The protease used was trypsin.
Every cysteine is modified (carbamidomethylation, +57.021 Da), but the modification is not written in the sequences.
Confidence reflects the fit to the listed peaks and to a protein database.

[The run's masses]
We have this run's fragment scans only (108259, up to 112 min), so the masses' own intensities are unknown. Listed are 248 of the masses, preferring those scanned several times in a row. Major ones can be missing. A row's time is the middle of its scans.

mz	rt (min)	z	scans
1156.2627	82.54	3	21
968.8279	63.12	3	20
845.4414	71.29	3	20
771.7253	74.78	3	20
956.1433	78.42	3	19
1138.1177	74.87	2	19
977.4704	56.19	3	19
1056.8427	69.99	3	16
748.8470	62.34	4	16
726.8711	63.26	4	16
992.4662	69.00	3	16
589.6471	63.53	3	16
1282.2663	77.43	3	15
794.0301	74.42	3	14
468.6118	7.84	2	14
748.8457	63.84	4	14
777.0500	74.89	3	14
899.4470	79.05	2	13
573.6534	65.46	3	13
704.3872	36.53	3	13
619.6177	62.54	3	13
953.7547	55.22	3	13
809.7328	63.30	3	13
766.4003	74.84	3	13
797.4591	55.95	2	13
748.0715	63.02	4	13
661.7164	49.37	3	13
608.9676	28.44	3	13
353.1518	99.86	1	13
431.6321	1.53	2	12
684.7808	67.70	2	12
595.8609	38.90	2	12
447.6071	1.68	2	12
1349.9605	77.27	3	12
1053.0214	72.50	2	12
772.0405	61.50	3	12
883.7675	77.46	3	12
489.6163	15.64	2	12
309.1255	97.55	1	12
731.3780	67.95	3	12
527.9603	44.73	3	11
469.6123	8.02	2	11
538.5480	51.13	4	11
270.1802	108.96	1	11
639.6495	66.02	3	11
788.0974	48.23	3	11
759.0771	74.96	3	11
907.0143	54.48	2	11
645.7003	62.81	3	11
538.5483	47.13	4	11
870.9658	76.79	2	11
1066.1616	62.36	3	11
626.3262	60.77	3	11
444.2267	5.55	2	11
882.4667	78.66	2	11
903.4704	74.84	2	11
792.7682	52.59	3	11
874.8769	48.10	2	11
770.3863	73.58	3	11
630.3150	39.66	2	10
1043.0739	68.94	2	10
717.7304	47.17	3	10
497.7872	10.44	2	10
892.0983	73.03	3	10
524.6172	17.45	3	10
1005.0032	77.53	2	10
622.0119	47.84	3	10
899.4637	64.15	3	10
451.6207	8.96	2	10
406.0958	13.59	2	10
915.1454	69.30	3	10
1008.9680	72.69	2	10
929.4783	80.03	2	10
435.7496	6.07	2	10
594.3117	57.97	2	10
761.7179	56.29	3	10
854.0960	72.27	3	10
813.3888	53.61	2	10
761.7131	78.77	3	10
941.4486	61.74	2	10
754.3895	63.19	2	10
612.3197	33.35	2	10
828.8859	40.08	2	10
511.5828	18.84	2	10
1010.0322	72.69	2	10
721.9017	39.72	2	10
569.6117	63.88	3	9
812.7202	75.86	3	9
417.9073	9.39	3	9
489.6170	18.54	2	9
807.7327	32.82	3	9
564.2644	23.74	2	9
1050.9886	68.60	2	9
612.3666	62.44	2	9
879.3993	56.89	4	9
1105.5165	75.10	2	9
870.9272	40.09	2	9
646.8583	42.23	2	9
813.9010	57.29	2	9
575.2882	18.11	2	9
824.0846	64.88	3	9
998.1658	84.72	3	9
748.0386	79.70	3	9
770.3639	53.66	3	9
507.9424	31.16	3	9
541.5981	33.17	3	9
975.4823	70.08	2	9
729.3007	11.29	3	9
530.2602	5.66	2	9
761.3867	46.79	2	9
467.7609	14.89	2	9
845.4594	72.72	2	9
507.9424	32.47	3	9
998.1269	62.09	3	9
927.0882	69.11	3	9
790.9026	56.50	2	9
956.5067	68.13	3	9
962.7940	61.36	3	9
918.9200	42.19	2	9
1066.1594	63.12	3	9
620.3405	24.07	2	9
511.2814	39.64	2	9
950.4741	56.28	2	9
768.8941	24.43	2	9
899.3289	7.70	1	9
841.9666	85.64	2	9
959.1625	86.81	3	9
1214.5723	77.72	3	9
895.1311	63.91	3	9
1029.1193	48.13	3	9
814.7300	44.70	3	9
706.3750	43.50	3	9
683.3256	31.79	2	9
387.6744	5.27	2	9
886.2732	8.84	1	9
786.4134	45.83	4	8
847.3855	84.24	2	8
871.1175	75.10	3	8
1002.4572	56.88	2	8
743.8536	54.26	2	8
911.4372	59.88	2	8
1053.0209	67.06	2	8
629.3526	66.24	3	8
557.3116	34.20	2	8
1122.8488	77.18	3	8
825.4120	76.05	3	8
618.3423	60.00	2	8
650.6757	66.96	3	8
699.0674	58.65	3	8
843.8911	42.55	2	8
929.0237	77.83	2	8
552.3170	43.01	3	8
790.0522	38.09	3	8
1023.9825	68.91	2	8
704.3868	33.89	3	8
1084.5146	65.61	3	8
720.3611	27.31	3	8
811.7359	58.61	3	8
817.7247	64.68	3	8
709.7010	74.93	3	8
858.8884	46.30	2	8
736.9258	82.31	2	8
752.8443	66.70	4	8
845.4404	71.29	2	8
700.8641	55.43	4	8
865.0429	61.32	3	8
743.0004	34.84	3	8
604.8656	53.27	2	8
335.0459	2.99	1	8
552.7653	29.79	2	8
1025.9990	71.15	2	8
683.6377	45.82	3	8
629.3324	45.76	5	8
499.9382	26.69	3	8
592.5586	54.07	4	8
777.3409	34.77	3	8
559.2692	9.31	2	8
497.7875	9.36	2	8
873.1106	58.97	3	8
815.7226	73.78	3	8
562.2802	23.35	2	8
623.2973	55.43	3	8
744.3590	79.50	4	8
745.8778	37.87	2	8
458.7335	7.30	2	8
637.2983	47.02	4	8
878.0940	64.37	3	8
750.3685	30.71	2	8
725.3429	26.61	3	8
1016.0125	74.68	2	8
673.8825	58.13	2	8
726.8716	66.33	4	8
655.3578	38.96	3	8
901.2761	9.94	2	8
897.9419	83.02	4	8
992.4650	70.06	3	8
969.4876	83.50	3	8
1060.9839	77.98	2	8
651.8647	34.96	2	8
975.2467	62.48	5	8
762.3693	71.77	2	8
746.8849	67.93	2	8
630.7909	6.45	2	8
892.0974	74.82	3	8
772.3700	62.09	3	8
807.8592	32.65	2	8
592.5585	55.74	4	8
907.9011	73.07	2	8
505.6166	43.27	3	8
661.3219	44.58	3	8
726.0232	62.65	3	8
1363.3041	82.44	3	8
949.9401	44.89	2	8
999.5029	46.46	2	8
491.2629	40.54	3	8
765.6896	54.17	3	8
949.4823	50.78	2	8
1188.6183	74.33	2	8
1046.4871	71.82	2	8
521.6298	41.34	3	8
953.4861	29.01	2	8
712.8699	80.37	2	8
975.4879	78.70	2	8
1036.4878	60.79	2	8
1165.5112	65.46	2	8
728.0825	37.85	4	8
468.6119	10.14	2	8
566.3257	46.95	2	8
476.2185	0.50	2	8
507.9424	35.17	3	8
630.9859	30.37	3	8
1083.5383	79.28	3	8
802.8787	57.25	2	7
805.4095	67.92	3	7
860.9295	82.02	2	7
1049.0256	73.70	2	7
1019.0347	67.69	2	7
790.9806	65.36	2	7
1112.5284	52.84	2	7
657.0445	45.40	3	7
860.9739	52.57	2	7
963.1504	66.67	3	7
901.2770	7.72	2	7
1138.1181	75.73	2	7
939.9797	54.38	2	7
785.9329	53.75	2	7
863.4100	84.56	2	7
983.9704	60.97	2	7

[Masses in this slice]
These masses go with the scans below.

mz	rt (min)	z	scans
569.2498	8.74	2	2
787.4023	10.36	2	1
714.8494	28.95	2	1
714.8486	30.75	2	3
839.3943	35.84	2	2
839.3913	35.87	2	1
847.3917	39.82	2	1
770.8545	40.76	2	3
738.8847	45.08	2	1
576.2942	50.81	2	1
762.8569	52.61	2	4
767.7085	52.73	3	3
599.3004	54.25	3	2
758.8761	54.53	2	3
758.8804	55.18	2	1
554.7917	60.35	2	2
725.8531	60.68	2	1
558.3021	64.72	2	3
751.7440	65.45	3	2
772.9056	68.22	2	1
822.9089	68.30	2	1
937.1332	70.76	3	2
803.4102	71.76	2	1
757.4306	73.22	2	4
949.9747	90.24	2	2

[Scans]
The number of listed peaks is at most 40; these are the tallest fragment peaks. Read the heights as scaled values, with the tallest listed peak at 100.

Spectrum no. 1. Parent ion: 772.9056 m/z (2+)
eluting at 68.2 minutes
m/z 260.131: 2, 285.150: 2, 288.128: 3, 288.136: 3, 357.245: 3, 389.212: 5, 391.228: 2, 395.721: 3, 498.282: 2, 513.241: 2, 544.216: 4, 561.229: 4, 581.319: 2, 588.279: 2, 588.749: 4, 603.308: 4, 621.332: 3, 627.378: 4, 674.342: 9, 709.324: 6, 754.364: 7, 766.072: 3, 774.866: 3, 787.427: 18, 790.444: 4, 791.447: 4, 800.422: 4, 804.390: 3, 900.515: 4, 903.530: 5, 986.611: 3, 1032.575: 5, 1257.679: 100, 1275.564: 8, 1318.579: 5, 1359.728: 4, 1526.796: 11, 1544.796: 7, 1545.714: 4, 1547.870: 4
What each peak is:
391.228,y3 +LMK
790.444,y7
395.721,y7++
903.530,y8 +I
1032.575,y9 +E
1257.679,y11 +PQ
288.136,b2 +WT
513.241,b4 +PQ
1544.796,prec
791.447,y7 13C
Best match: WTPQEISAQILMK
Probability: 0.90

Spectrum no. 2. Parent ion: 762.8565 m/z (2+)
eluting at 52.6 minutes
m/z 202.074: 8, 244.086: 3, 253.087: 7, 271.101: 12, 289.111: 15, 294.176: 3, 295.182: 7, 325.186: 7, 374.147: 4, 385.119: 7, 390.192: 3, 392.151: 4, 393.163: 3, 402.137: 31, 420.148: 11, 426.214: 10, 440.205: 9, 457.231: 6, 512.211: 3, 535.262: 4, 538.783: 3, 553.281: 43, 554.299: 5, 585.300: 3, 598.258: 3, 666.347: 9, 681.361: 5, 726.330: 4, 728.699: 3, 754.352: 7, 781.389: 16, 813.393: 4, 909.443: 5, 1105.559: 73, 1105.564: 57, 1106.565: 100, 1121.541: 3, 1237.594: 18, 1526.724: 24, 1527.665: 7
What each peak is:
294.176,y2 +FK
553.281,y4 +QM
666.347,y5 +I
781.389,y6 +D
909.443,y7 +Q
1105.564,y9 +PV
289.111,b3 +NSS
420.148,b4 +M
535.262,y4-H2O
271.101,b3-H2O
402.137,b4-H2O
598.258,b6-H2O
726.330,b7-H2O
754.352,prec-NH3++
325.186,internal PVQ
Best match: NSSMPVQDIQMFK
Probability: 0.99

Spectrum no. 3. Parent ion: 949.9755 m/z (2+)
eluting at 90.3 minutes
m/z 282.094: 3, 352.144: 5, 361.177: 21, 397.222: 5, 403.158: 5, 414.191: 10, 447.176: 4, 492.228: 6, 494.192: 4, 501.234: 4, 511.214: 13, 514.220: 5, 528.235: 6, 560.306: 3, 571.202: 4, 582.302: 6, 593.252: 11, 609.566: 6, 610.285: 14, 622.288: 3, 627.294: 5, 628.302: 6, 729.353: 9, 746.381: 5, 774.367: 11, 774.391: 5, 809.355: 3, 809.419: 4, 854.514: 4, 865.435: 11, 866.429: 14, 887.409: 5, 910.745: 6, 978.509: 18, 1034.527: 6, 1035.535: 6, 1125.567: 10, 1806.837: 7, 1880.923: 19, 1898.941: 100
What each peak is:
361.177,y3 +GER
492.228,y4 +M
865.435,y7 +PYL
978.509,y8 +L
1125.567,y9 +F
414.191,b4
528.235,b5 +N
627.294,b6 +V
774.367,b7 +F
1034.527,b9 +FL
628.302,y10-NH3++
511.214,b5-NH3
610.285,b6-NH3
746.381,a7
1898.941,prec
1035.535,b9 13C
Best match: LGENNVFFLPYLMGER
Probability: 0.90

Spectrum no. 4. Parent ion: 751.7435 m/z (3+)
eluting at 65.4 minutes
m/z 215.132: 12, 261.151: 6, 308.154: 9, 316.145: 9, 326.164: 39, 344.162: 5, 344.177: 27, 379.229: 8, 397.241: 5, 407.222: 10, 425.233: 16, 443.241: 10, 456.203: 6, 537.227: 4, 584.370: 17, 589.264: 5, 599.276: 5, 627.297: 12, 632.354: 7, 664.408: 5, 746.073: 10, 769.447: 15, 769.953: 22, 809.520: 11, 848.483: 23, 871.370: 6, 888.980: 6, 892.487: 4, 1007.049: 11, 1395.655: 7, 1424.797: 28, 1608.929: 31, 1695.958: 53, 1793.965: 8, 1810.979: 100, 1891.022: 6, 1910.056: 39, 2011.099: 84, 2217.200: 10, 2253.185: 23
What each peak is:
261.151,y2 +NK
584.370,y5 +PIL
809.520,y7 +PK
1424.797,y13
769.447,y14++ +L
1608.929,y15 +A
1695.958,y16 +S
848.483,y16++
1810.979,y17 +D
1910.056,y18 +V
2011.099,y19 +T
344.177,b3 +EIT
443.241,b4 +V
1793.965,y17-NH3
326.164,b3-H2O
425.233,b4-H2O
627.297,b6-H2O
746.073,prec-NH3+++
769.953,y14++ 13C
Best match: EITVDSALNDATTLPKPILNK
Probability: 0.99

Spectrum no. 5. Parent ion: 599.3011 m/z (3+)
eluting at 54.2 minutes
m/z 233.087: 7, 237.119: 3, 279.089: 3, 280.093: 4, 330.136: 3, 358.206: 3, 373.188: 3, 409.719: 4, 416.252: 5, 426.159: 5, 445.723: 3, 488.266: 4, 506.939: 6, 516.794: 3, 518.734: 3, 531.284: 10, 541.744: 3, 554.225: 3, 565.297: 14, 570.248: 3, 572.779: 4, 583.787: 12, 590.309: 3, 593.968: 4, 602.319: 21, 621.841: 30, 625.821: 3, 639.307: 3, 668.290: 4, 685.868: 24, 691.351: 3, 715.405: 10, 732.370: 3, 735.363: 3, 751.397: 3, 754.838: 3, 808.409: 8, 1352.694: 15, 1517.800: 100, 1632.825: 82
What each peak is:
416.252,y3 +QIR
531.284,y4 +D
602.319,y5 +A
715.405,y6 +I
358.206,y6++
565.297,y9++ +REE
621.841,y10++ +L
685.868,y11++ +Q
1517.800,y12 +F
1632.825,y13 +D
426.159,b3 +YDF
554.225,b4 +Q
754.838,b12++
808.409,y13-NH3++
Best match: YDFQLREEIADQIR
Probability: 0.99

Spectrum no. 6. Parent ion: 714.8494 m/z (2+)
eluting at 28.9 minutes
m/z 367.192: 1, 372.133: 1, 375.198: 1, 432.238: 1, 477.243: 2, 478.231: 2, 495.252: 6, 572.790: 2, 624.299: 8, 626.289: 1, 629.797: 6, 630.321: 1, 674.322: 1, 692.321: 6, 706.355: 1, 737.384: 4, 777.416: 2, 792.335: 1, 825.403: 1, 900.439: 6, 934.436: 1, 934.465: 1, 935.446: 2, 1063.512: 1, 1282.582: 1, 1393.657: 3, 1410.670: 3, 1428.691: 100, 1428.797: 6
What each peak is:
367.192,y3 +YGK
495.252,y4 +Q
624.299,y5 +E
737.384,y6 +L
900.439,y7 +Y
629.797,y10++ +DDK
692.321,b6
934.436,b8 +LE
1282.582,b11 +QYG
477.243,y4-H2O
478.231,y4-NH3
674.322,b6-H2O
1428.691,prec
Best match: GIDDKYLEQYGK
Probability: 0.99

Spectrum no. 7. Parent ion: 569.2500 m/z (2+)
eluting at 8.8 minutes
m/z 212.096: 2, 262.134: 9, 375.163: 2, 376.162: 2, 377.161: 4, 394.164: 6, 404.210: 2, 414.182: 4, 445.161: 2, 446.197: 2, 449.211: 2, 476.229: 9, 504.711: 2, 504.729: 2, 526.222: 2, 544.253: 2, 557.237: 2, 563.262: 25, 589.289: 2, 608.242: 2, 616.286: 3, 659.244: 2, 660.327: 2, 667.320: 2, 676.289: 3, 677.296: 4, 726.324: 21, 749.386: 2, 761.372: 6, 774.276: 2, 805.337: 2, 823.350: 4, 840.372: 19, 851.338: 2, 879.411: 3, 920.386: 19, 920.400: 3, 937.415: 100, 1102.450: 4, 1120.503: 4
What each peak is:
262.134,y2 +DK
377.161,y3 +D
476.229,y4 +V
563.262,y5 +S
726.324,y6 +Y
840.372,y7 +N
937.415,y8 +P
504.729,y9++ +A
823.350,y7-NH3
920.400,y8-NH3
394.164,b4-H2O
557.237,b5-H2O
375.163,internal PNY
446.197,internal APNY
676.289,internal PNYSVD
Best match: EAPNYSVDDK
Probability: 0.99

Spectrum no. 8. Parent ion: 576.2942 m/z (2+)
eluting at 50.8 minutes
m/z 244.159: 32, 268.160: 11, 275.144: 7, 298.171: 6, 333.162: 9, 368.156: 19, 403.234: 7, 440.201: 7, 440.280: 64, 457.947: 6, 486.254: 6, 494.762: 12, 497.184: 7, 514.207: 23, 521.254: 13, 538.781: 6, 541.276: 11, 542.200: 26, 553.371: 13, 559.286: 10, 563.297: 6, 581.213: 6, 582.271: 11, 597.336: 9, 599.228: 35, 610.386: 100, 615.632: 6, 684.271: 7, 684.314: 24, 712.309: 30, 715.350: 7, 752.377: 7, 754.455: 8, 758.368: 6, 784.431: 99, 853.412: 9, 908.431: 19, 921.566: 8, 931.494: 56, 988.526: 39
What each peak is: nothing assigned
Best match: no confident match

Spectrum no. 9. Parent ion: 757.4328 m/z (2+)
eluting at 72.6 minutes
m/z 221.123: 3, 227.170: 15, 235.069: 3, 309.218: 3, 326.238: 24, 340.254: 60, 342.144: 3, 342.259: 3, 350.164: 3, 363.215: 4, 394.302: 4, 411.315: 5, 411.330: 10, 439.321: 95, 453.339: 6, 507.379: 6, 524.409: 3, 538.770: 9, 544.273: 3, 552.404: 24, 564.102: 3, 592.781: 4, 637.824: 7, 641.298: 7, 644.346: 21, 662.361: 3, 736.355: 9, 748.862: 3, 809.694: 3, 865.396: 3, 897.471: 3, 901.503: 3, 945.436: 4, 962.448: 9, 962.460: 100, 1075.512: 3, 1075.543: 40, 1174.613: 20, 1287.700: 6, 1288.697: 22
What each peak is:
736.355,y6
865.396,y7 +E
962.460,y8 +P
1075.543,y9 +L
1174.613,y10 +V
1287.700,y11 +I
644.346,y11++
227.170,b2 +II
340.254,b3 +I
439.321,b4 +V
552.404,b5 +L
945.436,y8-NH3
411.330,a4
524.409,a5
326.238,internal IIV
Best match: IIIVLPETMSIER
Probability: 0.99

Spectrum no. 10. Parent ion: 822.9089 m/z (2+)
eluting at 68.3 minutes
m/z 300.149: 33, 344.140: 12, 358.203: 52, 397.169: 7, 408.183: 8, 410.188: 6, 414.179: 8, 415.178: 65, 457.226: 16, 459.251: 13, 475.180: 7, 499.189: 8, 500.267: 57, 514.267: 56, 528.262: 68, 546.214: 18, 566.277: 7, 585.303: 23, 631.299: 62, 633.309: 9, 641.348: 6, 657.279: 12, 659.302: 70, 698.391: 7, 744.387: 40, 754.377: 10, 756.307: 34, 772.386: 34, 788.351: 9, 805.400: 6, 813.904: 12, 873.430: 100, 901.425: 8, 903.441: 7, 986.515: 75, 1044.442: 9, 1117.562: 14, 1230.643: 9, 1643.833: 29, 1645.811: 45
What each peak is:
358.203,y3 +PNK
459.251,y4 +T
631.299,y6 +DG
744.387,y7 +L
873.430,y8 +E
986.515,y9 +I
1117.562,y10 +M
1230.643,y11 +L
300.149,b3 +ALD
415.178,b4 +D
528.262,b5 +L
659.302,b6 +M
772.386,b7 +I
901.425,b8 +E
397.169,b4-H2O
754.377,b7-H2O
500.267,a5
813.904,prec-H2O++
344.140,internal LDD
457.226,internal LDDL
475.180,internal DDLM
Best match: ALDDLMIELDGTPNK
Probability: 0.99

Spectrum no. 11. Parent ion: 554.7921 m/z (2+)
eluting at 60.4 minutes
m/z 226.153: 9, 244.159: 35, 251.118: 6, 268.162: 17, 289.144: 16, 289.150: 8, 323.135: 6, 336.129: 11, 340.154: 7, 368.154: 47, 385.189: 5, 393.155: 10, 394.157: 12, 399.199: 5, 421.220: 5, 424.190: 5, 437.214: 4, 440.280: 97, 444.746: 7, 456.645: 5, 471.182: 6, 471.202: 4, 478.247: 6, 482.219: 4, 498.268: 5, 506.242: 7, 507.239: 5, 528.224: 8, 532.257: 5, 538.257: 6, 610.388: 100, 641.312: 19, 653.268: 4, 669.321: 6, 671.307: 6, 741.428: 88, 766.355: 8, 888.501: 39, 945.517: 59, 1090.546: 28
What each peak is:
244.159,y2 +PK
440.280,y4 +PV
610.388,y6 +GI
741.428,y7 +M
888.501,y8 +F
444.746,y8++
945.517,y9 +G
368.154,b3 +YGF
766.355,b7
226.153,y2-H2O
268.162,internal GIP
393.155,internal GFMG
Best match: YGFMGIPVPK
Probability: 0.99

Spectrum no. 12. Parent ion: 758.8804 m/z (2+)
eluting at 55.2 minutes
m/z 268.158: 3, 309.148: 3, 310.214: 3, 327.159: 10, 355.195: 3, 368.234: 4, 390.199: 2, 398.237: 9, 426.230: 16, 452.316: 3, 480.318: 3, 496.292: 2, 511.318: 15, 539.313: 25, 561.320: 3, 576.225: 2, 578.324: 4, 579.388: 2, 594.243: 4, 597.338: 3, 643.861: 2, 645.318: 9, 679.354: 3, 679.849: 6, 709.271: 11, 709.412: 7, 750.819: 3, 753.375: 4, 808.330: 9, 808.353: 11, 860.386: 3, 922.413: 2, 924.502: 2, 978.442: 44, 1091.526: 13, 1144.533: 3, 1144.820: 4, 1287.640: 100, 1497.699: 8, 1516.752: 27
What each peak is:
594.243,y5
709.271,y6 +D
808.330,y7 +V
978.442,y9 +GL
1091.526,y10 +I
1287.640,y12 +PV
679.849,y13++ +A
327.159,b4
426.230,b5 +V
539.313,b6 +I
709.412,b8 +GL
309.148,b4-H2O
578.324,b7-H2O
398.237,a5
511.318,a6
1516.752,prec
Best match: TGAPVIGLVDCAGMR
Probability: 0.99

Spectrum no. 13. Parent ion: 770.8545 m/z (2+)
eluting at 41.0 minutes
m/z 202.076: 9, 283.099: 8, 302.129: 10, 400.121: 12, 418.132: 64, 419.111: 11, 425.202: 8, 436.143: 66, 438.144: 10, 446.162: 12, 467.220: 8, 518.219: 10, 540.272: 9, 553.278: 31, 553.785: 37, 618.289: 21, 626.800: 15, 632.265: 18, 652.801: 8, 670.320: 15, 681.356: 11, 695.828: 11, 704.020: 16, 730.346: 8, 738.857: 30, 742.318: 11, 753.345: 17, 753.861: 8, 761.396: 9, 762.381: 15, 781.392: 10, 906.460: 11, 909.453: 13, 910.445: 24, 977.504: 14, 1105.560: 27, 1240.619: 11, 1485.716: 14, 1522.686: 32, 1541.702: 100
Against scan 2, this peptide measures about 16.00 Da heavier. Shared peaks include scan 2's y4, y6, y7 and y9. Moved by the same mass: scan 2's b4 to 436.143.
What each peak is:
553.278,y4
781.392,y6 +DI
909.453,y7 +Q
1105.560,y9 +PV
626.800,y10++ +M(ox)
670.320,y11++ +S
436.143,b4
632.265,b6 +PV
618.289,y10-NH3++
418.132,b4-H2O
742.318,b7-H2O
738.857,prec-CH4SO++
681.356,internal PVQDIQ
Best match: NSSM(ox)PVQDIQMFK
Probability: 0.99

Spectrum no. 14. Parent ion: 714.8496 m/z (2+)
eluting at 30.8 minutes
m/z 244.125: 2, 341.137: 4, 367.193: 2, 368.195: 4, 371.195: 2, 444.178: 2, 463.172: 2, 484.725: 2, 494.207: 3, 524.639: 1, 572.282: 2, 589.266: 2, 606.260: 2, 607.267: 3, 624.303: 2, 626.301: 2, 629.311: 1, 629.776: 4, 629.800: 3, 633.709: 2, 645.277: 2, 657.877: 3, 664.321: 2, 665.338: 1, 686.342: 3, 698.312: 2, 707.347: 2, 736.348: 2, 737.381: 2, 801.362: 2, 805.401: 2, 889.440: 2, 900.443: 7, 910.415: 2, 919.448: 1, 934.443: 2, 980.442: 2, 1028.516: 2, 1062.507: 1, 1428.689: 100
Same precursor as scan 6, but 2 min later. The peaks in common include that scan's b8, y3, y5, y6, y7 and y10++.
What each peak is:
367.193,y3 +YGK
624.303,y5 +EQ
737.381,y6 +L
900.443,y7 +Y
572.282,y9++ +DK
629.800,y10++ +D
686.342,y11++ +I
805.401,b7
934.443,b8 +E
1062.507,b9 +Q
607.267,y5-NH3
1428.689,prec
Best match: GIDDKYLEQYGK
Probability: 0.99

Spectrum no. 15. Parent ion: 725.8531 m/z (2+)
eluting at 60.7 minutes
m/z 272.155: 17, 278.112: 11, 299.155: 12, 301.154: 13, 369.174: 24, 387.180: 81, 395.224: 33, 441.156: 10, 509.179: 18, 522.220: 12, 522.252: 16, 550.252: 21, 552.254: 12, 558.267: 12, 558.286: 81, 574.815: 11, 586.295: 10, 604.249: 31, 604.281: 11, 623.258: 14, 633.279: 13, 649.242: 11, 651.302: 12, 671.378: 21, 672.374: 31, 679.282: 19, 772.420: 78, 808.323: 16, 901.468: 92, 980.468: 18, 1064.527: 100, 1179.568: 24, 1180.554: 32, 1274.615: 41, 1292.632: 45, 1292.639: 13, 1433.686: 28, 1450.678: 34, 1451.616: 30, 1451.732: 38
What each peak is:
395.224,y3 +TFK
558.286,y4 +Y
671.378,y5 +L
772.420,y6 +T
901.468,y7 +E
1064.527,y8 +Y
1179.568,y9 +D
1292.639,y10 +L
272.155,b3 +SAL
387.180,b4 +D
550.252,b5 +Y
679.282,b6 +E
1274.615,y10-H2O
369.174,b4-H2O
522.252,a5
Best match: SALDYETLYTFK
Probability: 0.99

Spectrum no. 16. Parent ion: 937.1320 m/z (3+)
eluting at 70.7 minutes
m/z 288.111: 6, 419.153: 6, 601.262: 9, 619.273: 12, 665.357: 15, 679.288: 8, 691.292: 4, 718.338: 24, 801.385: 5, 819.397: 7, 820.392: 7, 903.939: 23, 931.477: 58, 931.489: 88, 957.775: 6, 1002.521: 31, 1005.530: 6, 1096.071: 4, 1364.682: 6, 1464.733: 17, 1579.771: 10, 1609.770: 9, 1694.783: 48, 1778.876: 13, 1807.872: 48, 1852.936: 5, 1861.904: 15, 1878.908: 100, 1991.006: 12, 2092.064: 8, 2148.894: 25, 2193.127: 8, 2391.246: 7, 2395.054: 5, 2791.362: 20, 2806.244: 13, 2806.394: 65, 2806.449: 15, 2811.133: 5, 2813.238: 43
What each peak is:
931.489,y8
1002.521,y9 +A
1609.770,y14
1991.006,y18
2092.064,y19 +T
1096.071,y20++ +V
2391.246,y22 +SL
419.153,b4
619.273,b6 +SL
718.338,b7 +V
819.397,b8 +T
1464.733,b14
1579.771,b15 +D
1694.783,b16 +D
1807.872,b17 +L
1878.908,b18 +A
601.262,b6-H2O
801.385,b8-H2O
1861.904,b18-NH3
691.292,internal PVYTDD
Best match: TDAMSLVTGKPVYTDDLAPSDCLIVK
Probability: 0.90

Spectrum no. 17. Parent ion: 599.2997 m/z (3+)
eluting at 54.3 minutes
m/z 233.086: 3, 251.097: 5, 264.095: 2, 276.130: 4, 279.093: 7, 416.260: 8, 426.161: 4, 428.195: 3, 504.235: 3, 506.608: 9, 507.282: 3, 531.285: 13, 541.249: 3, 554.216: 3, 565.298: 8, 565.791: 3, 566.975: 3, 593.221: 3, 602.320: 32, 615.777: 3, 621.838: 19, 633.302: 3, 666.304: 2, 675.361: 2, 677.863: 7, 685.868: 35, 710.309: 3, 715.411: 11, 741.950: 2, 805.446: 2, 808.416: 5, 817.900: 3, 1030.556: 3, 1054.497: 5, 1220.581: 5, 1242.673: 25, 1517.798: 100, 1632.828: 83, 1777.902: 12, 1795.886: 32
The same precursor as scan 5 and at about the same time. The peaks in common include scan 5's y4, y5, y6, y9++, y10++, y11++, y12 and y13.
What each peak is:
416.260,y3 +QIR
531.285,y4 +D
602.320,y5 +A
715.411,y6 +I
565.298,y9++ +REE
1242.673,y10 +L
621.838,y10++
685.868,y11++ +Q
1517.798,y12 +F
1632.828,y13 +D
279.093,b2 +YD
426.161,b3 +F
554.216,b4 +Q
541.249,b8++
633.302,b10++ +IA
251.097,a2
1795.886,prec
Best match: YDFQLREEIADQIR
Probability: 0.99

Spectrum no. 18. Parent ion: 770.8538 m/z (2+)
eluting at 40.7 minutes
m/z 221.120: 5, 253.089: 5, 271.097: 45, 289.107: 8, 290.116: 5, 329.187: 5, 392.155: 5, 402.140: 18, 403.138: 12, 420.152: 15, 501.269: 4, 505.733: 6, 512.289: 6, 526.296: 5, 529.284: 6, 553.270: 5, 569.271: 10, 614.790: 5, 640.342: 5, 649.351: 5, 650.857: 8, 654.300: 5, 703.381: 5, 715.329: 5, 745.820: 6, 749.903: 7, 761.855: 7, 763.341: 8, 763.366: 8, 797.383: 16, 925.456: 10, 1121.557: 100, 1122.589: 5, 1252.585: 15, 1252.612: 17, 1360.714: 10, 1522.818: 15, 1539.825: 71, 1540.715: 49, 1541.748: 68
Compared with scan 2, the neutral mass is about 15.99 Da heavier. Shared peaks include scan 2's b4. Moved by the same mass: scan 2's y4 to 569.271, y6 to 797.383, y9 to 1121.557.
What each peak is:
569.271,y4
797.383,y6 +DI
1121.557,y9 +PVQ
1252.612,y10 +M
420.152,b4
402.140,b4-H2O
392.155,a4
761.855,prec-H2O++
Best match: NSSMPVQDIQM(ox)FK
Probability: 0.90

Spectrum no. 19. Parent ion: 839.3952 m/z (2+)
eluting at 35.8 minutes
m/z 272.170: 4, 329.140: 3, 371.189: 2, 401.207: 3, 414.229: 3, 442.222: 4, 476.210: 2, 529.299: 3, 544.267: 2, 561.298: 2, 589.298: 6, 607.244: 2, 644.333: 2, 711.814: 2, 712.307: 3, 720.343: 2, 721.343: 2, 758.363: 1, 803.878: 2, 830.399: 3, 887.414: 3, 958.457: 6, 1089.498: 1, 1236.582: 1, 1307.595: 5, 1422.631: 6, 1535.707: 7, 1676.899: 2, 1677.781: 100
What each peak is:
272.170,y2 +PR
401.207,y3 +E
529.299,y4 +K
644.333,y5 +D
758.363,y6 +N
887.414,y7 +E
958.457,y8 +A
1089.498,y9 +M
1236.582,y10 +F
1307.595,y11 +A
1422.631,y12 +D
711.814,y12++
1535.707,y13 +L
803.878,y14++ +A
371.189,b4
442.222,b5 +A
589.298,b6 +F
720.343,b7 +M
414.229,a5
561.298,a6
830.399,prec-H2O++
1677.781,prec
Best match: AALDAFMAENDKEPR
Probability: 0.99

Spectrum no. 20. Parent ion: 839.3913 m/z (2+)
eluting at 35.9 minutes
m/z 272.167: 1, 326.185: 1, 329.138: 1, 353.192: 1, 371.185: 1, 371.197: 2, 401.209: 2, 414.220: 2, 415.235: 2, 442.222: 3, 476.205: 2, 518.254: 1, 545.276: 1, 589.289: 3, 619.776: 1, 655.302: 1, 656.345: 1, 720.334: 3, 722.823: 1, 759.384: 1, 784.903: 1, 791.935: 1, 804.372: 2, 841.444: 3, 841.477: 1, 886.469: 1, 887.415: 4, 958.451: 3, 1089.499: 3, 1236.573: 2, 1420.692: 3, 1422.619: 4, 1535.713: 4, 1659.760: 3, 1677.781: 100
The same precursor as scan 19 and at about the same time. The peaks in common include scan 19's y2, y3, y7, y8, y9, y10, y12 and y13.
What each peak is:
272.167,y2 +PR
401.209,y3 +E
887.415,y7
958.451,y8 +A
1089.499,y9 +M
1236.573,y10 +F
1422.619,y12 +DA
1535.713,y13 +L
371.197,b4
442.222,b5 +A
589.289,b6 +F
720.334,b7 +M
1677.781,prec
Best match: AALDAFMAENDKEPR
Probability: 0.99

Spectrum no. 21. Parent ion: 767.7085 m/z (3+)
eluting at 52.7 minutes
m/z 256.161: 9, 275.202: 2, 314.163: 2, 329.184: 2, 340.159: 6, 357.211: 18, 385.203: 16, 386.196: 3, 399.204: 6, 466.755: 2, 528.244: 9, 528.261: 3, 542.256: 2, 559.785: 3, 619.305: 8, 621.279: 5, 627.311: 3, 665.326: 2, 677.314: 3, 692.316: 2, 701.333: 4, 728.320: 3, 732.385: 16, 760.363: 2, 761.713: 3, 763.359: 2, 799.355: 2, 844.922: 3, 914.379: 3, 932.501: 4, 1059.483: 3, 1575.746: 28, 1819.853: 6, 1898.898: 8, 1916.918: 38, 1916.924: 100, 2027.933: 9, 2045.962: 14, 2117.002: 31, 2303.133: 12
What each peak is:
619.305,y5
732.385,y6 +I
932.501,y8 +TV
466.755,y8++
559.785,y10++ +DA
1575.746,y15
844.922,y16++ +L
1819.853,y17 +M
1916.924,y18 +P
2045.962,y19 +E
2117.002,y20 +A
256.161,b3 +AIA
385.203,b4 +E
1898.898,y18-H2O
2027.933,y19-H2O
357.211,a4
761.713,prec-H2O+++
399.204,internal PMLG
528.244,internal PMLGE
627.311,internal PMLGEV
Best match: AIAEPMLGEVGDDATVINDDKK
Probability: 0.90

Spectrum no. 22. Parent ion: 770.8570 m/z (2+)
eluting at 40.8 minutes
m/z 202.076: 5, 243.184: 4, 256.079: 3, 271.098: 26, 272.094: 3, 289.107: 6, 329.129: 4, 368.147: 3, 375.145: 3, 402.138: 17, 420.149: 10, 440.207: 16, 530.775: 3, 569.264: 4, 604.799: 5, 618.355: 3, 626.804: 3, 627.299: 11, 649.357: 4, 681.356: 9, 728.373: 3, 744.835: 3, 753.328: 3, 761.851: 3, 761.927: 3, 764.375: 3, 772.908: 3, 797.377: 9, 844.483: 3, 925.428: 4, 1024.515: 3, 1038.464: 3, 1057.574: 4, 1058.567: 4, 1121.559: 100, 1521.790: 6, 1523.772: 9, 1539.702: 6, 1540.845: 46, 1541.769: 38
The same precursor as scan 18 and at about the same time. The peaks in common include that scan's b4, y4, y6 and y9.
What each peak is:
569.264,y4
797.377,y6 +DI
925.428,y7 +Q
1024.515,y8 +V
1121.559,y9 +P
626.804,y10++ +M
202.076,b2 +NS
289.107,b3 +S
420.149,b4 +M
618.355,y5-CH4SO
271.098,b3-H2O
402.138,b4-H2O
761.851,prec-H2O++
440.207,internal PVQD
Best match: NSSMPVQDIQM(ox)FK
Probability: 0.99

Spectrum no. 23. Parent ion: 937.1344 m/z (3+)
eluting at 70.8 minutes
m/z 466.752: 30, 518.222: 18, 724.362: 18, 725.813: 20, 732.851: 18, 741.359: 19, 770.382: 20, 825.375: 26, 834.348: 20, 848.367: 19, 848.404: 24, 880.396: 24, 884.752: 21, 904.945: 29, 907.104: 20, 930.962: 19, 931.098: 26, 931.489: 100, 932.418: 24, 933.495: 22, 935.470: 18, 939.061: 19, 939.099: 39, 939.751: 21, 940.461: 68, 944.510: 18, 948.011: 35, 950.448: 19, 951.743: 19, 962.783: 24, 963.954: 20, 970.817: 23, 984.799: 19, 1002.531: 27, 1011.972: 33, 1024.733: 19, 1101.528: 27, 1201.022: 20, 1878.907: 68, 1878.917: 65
The same precursor as scan 16 and at about the same time. Recurring here: that scan's b18, y8 and y9.
What each peak is:
931.489,y8
1002.531,y9 +A
1878.917,b18
724.362,b14-NH3++
930.962,b18-H2O++
Best match: TDAMSLVTGKPVYTDDLAPSDCLIVK
Probability: 0.60

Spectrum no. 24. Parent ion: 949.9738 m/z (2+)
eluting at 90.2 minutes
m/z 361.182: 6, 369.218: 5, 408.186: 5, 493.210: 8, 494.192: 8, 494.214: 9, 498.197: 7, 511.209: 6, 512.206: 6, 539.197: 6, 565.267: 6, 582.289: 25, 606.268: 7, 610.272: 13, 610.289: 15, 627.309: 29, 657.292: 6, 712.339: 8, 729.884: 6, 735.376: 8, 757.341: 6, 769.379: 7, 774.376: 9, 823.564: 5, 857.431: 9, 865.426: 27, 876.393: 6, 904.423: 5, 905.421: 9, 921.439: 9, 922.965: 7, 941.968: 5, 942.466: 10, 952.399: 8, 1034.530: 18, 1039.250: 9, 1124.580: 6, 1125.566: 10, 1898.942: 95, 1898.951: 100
The same precursor as scan 3 and at about the same time. Recurring here: scan 3's b6, b7, b9, y3, y7 and y9.
What each peak is:
361.182,y3 +GER
865.426,y7
1125.566,y9 +FL
627.309,b6
774.376,b7 +F
921.439,b8 +F
1034.530,b9 +L
511.209,b5-NH3
610.289,b6-NH3
757.341,b7-NH3
904.423,b8-NH3
1898.942,prec
Best match: LGENNVFFLPYLMGER
Probability: 0.90

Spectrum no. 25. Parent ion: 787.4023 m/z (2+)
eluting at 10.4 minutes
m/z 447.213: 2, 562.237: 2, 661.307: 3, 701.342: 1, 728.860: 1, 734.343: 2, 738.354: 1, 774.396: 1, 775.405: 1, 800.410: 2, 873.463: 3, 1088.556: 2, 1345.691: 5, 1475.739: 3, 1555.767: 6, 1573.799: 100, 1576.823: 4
What each peak is:
447.213,y5
562.237,y6 +D
661.307,y7 +V
774.396,y8 +I
873.463,y9 +V
1088.556,y11 +NT
1345.691,y13 +KE
701.342,b6
800.410,b7 +V
728.860,y14-H2O++
1573.799,prec
Best match: VQ(deam)KENTVIVDGAGDK
Probability: 0.95

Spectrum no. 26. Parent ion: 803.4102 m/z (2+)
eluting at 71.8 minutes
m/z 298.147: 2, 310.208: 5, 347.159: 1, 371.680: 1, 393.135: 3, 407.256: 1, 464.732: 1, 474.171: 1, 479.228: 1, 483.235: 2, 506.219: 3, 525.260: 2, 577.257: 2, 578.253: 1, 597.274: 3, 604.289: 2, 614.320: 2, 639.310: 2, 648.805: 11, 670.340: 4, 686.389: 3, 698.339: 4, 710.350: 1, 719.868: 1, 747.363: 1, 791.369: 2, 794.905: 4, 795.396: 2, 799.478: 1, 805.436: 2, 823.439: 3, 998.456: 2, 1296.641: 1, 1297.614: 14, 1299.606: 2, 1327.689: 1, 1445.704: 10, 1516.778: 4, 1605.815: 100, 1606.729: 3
What each peak is:
298.147,y3 +HAA
483.235,y6 +GGA
597.274,y7 +N
710.350,y8 +L
823.439,y9 +I
1296.641,y13
648.805,y13++
698.339,y14++ +V
310.208,b3 +LPV
407.256,b4 +P
1445.704,b14
1516.778,b15 +A
794.905,prec-NH3++
1605.815,prec
Best match: LPVPMMNILNGGAHAA
Probability: 0.99

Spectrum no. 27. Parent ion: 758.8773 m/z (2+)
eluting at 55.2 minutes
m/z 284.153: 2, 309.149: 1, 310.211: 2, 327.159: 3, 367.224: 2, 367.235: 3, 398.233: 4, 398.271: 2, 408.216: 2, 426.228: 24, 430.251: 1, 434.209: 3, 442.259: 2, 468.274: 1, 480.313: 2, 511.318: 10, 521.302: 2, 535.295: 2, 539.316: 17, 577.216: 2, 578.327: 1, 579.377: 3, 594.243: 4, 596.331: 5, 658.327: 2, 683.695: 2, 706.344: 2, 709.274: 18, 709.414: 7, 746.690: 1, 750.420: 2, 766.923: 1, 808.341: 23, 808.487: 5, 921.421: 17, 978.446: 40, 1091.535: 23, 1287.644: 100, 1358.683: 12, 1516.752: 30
The same precursor as scan 12 and at about the same time. Recurring here: scan 12's b6, b8, y5, y6, y7, y9, y10 and y12.
What each peak is:
434.209,y4
594.243,y5 +C
709.274,y6 +D
808.341,y7 +V
921.421,y8 +L
978.446,y9 +G
1091.535,y10 +I
1287.644,y12 +PV
1358.683,y13 +A
327.159,b4
426.228,b5 +V
539.316,b6 +I
596.331,b7 +G
709.414,b8 +L
808.487,b9 +V
577.216,y5-NH3
309.149,b4-H2O
408.216,b5-H2O
521.302,b6-H2O
578.327,b7-H2O
511.318,a6
1516.752,prec
310.211,internal PVI
480.313,internal PVIGL
Best match: TGAPVIGLVDCAGMR
Probability: 0.99

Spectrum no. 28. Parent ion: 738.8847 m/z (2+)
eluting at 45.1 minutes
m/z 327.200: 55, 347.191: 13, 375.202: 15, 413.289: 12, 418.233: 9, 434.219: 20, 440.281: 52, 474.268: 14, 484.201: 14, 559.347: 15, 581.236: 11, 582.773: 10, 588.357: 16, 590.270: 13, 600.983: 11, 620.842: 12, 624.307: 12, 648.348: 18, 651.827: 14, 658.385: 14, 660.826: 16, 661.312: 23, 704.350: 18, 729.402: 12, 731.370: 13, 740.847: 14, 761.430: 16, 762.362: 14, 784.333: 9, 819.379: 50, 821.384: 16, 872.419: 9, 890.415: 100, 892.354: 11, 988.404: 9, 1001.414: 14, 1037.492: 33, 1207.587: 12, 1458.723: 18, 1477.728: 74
What each peak is:
590.270,y5
661.312,y6 +A
762.362,y7 +T
819.379,y8 +G
890.415,y9 +A
1037.492,y10 +F
327.200,b3 +IVN
440.281,b4 +L
658.385,b6 +FA
872.419,y9-H2O
624.307,y12-NH3++
375.202,internal NLF
474.268,internal VNLF
Best match: IVNLFAGTAEDAQK
Probability: 0.99

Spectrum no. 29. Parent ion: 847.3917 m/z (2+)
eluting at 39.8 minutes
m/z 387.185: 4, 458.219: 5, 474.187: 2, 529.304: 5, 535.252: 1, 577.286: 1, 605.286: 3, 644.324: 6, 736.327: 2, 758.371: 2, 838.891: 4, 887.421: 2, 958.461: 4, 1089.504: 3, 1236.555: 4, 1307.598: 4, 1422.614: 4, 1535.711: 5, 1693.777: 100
Compared with scan 19, the neutral mass is about 15.99 Da heavier. Shared peaks include scan 19's y4, y5, y6, y7 and y8. Shifted by that mass: that scan's b7 to 736.327.
What each peak is:
529.304,y4
644.324,y5 +D
758.371,y6 +N
887.421,y7 +E
958.461,y8 +A
736.327,b7
1422.614,b13
838.891,prec-NH3++
1693.777,prec
Best match: AALDAFM(ox)AENDKEPR
Probability: 0.90

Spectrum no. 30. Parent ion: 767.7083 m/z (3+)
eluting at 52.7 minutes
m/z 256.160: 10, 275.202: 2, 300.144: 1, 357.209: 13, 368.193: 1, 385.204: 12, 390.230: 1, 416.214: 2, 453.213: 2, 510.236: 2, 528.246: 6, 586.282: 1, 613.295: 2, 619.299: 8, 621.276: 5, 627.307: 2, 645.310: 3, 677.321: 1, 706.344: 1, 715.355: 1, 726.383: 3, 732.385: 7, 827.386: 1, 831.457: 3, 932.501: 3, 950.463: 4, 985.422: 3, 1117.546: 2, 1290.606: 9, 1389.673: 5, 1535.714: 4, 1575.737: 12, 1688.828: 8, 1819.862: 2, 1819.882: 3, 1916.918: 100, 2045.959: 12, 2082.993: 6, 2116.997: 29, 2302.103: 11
Same precursor as scan 21 and at about the same time. The peaks in common include scan 21's y5, y6, y8, y15, y17, y18, y19 and y20.
What each peak is:
275.202,y2 +KK
390.230,y3 +D
619.299,y5 +ND
732.385,y6 +I
831.457,y7 +V
932.501,y8 +T
1290.606,y12
1389.673,y13 +V
1575.737,y15 +GE
1688.828,y16 +L
1819.882,y17 +M
1916.918,y18 +P
2045.959,y19 +E
2116.997,y20 +A
256.160,b3 +AIA
385.204,b4 +E
613.295,b6 +PM
726.383,b7 +L
715.355,y6-NH3
950.463,y18-NH3++
357.209,a4
528.246,internal PMLGE
Best match: AIAEPMLGEVGDDATVINDDKK
Probability: 0.99

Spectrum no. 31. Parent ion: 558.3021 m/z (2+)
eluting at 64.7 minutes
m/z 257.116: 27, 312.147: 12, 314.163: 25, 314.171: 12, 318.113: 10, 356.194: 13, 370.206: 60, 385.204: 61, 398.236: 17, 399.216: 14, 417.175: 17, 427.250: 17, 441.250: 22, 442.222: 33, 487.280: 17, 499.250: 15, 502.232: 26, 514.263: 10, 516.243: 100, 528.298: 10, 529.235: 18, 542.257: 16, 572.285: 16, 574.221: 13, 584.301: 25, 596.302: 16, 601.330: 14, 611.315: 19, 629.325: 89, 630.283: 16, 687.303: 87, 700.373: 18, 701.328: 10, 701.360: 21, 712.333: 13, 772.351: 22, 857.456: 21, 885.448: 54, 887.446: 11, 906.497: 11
What each peak is:
487.280,y5
314.171,b3 +VVD
385.204,b4 +A
516.243,b5 +M
629.325,b6 +I
700.373,b7 +A
885.448,b9 +QG
398.236,y4-H2O
399.216,y4-NH3
611.315,b6-H2O
601.330,a6
370.206,internal IAQG
417.175,internal VDAM
Best match: VVDAMIAQGIV
Probability: 0.99

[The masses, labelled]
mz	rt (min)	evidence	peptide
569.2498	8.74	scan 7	EAPNYSVDDK
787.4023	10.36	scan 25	VQ(deam)KENTVIVDGAGDK
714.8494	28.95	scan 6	GIDDKYLEQYGK
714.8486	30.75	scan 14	GIDDKYLEQYGK
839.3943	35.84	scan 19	AALDAFMAENDKEPR
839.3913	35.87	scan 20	AALDAFMAENDKEPR
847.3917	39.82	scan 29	AALDAFM(ox)AENDKEPR
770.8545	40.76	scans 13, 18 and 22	NSSMPVQDIQM(ox)FK
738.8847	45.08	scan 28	IVNLFAGTAEDAQK
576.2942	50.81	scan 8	unlabelled
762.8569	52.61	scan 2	NSSMPVQDIQMFK
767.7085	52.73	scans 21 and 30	AIAEPMLGEVGDDATVINDDKK
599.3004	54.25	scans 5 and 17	YDFQLREEIADQIR
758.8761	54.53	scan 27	TGAPVIGLVDCAGMR
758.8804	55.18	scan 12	TGAPVIGLVDCAGMR
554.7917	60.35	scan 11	YGFMGIPVPK
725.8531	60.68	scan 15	SALDYETLYTFK
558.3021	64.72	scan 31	VVDAMIAQGIV
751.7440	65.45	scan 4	EITVDSALNDATTLPKPILNK
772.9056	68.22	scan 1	WTPQEISAQILMK
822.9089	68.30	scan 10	ALDDLMIELDGTPNK
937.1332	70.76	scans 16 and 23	TDAMSLVTGKPVYTDDLAPSDCLIVK
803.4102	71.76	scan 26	LPVPMMNILNGGAHAA
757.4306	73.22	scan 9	IIIVLPETMSIER
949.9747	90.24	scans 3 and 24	LGENNVFFLPYLMGER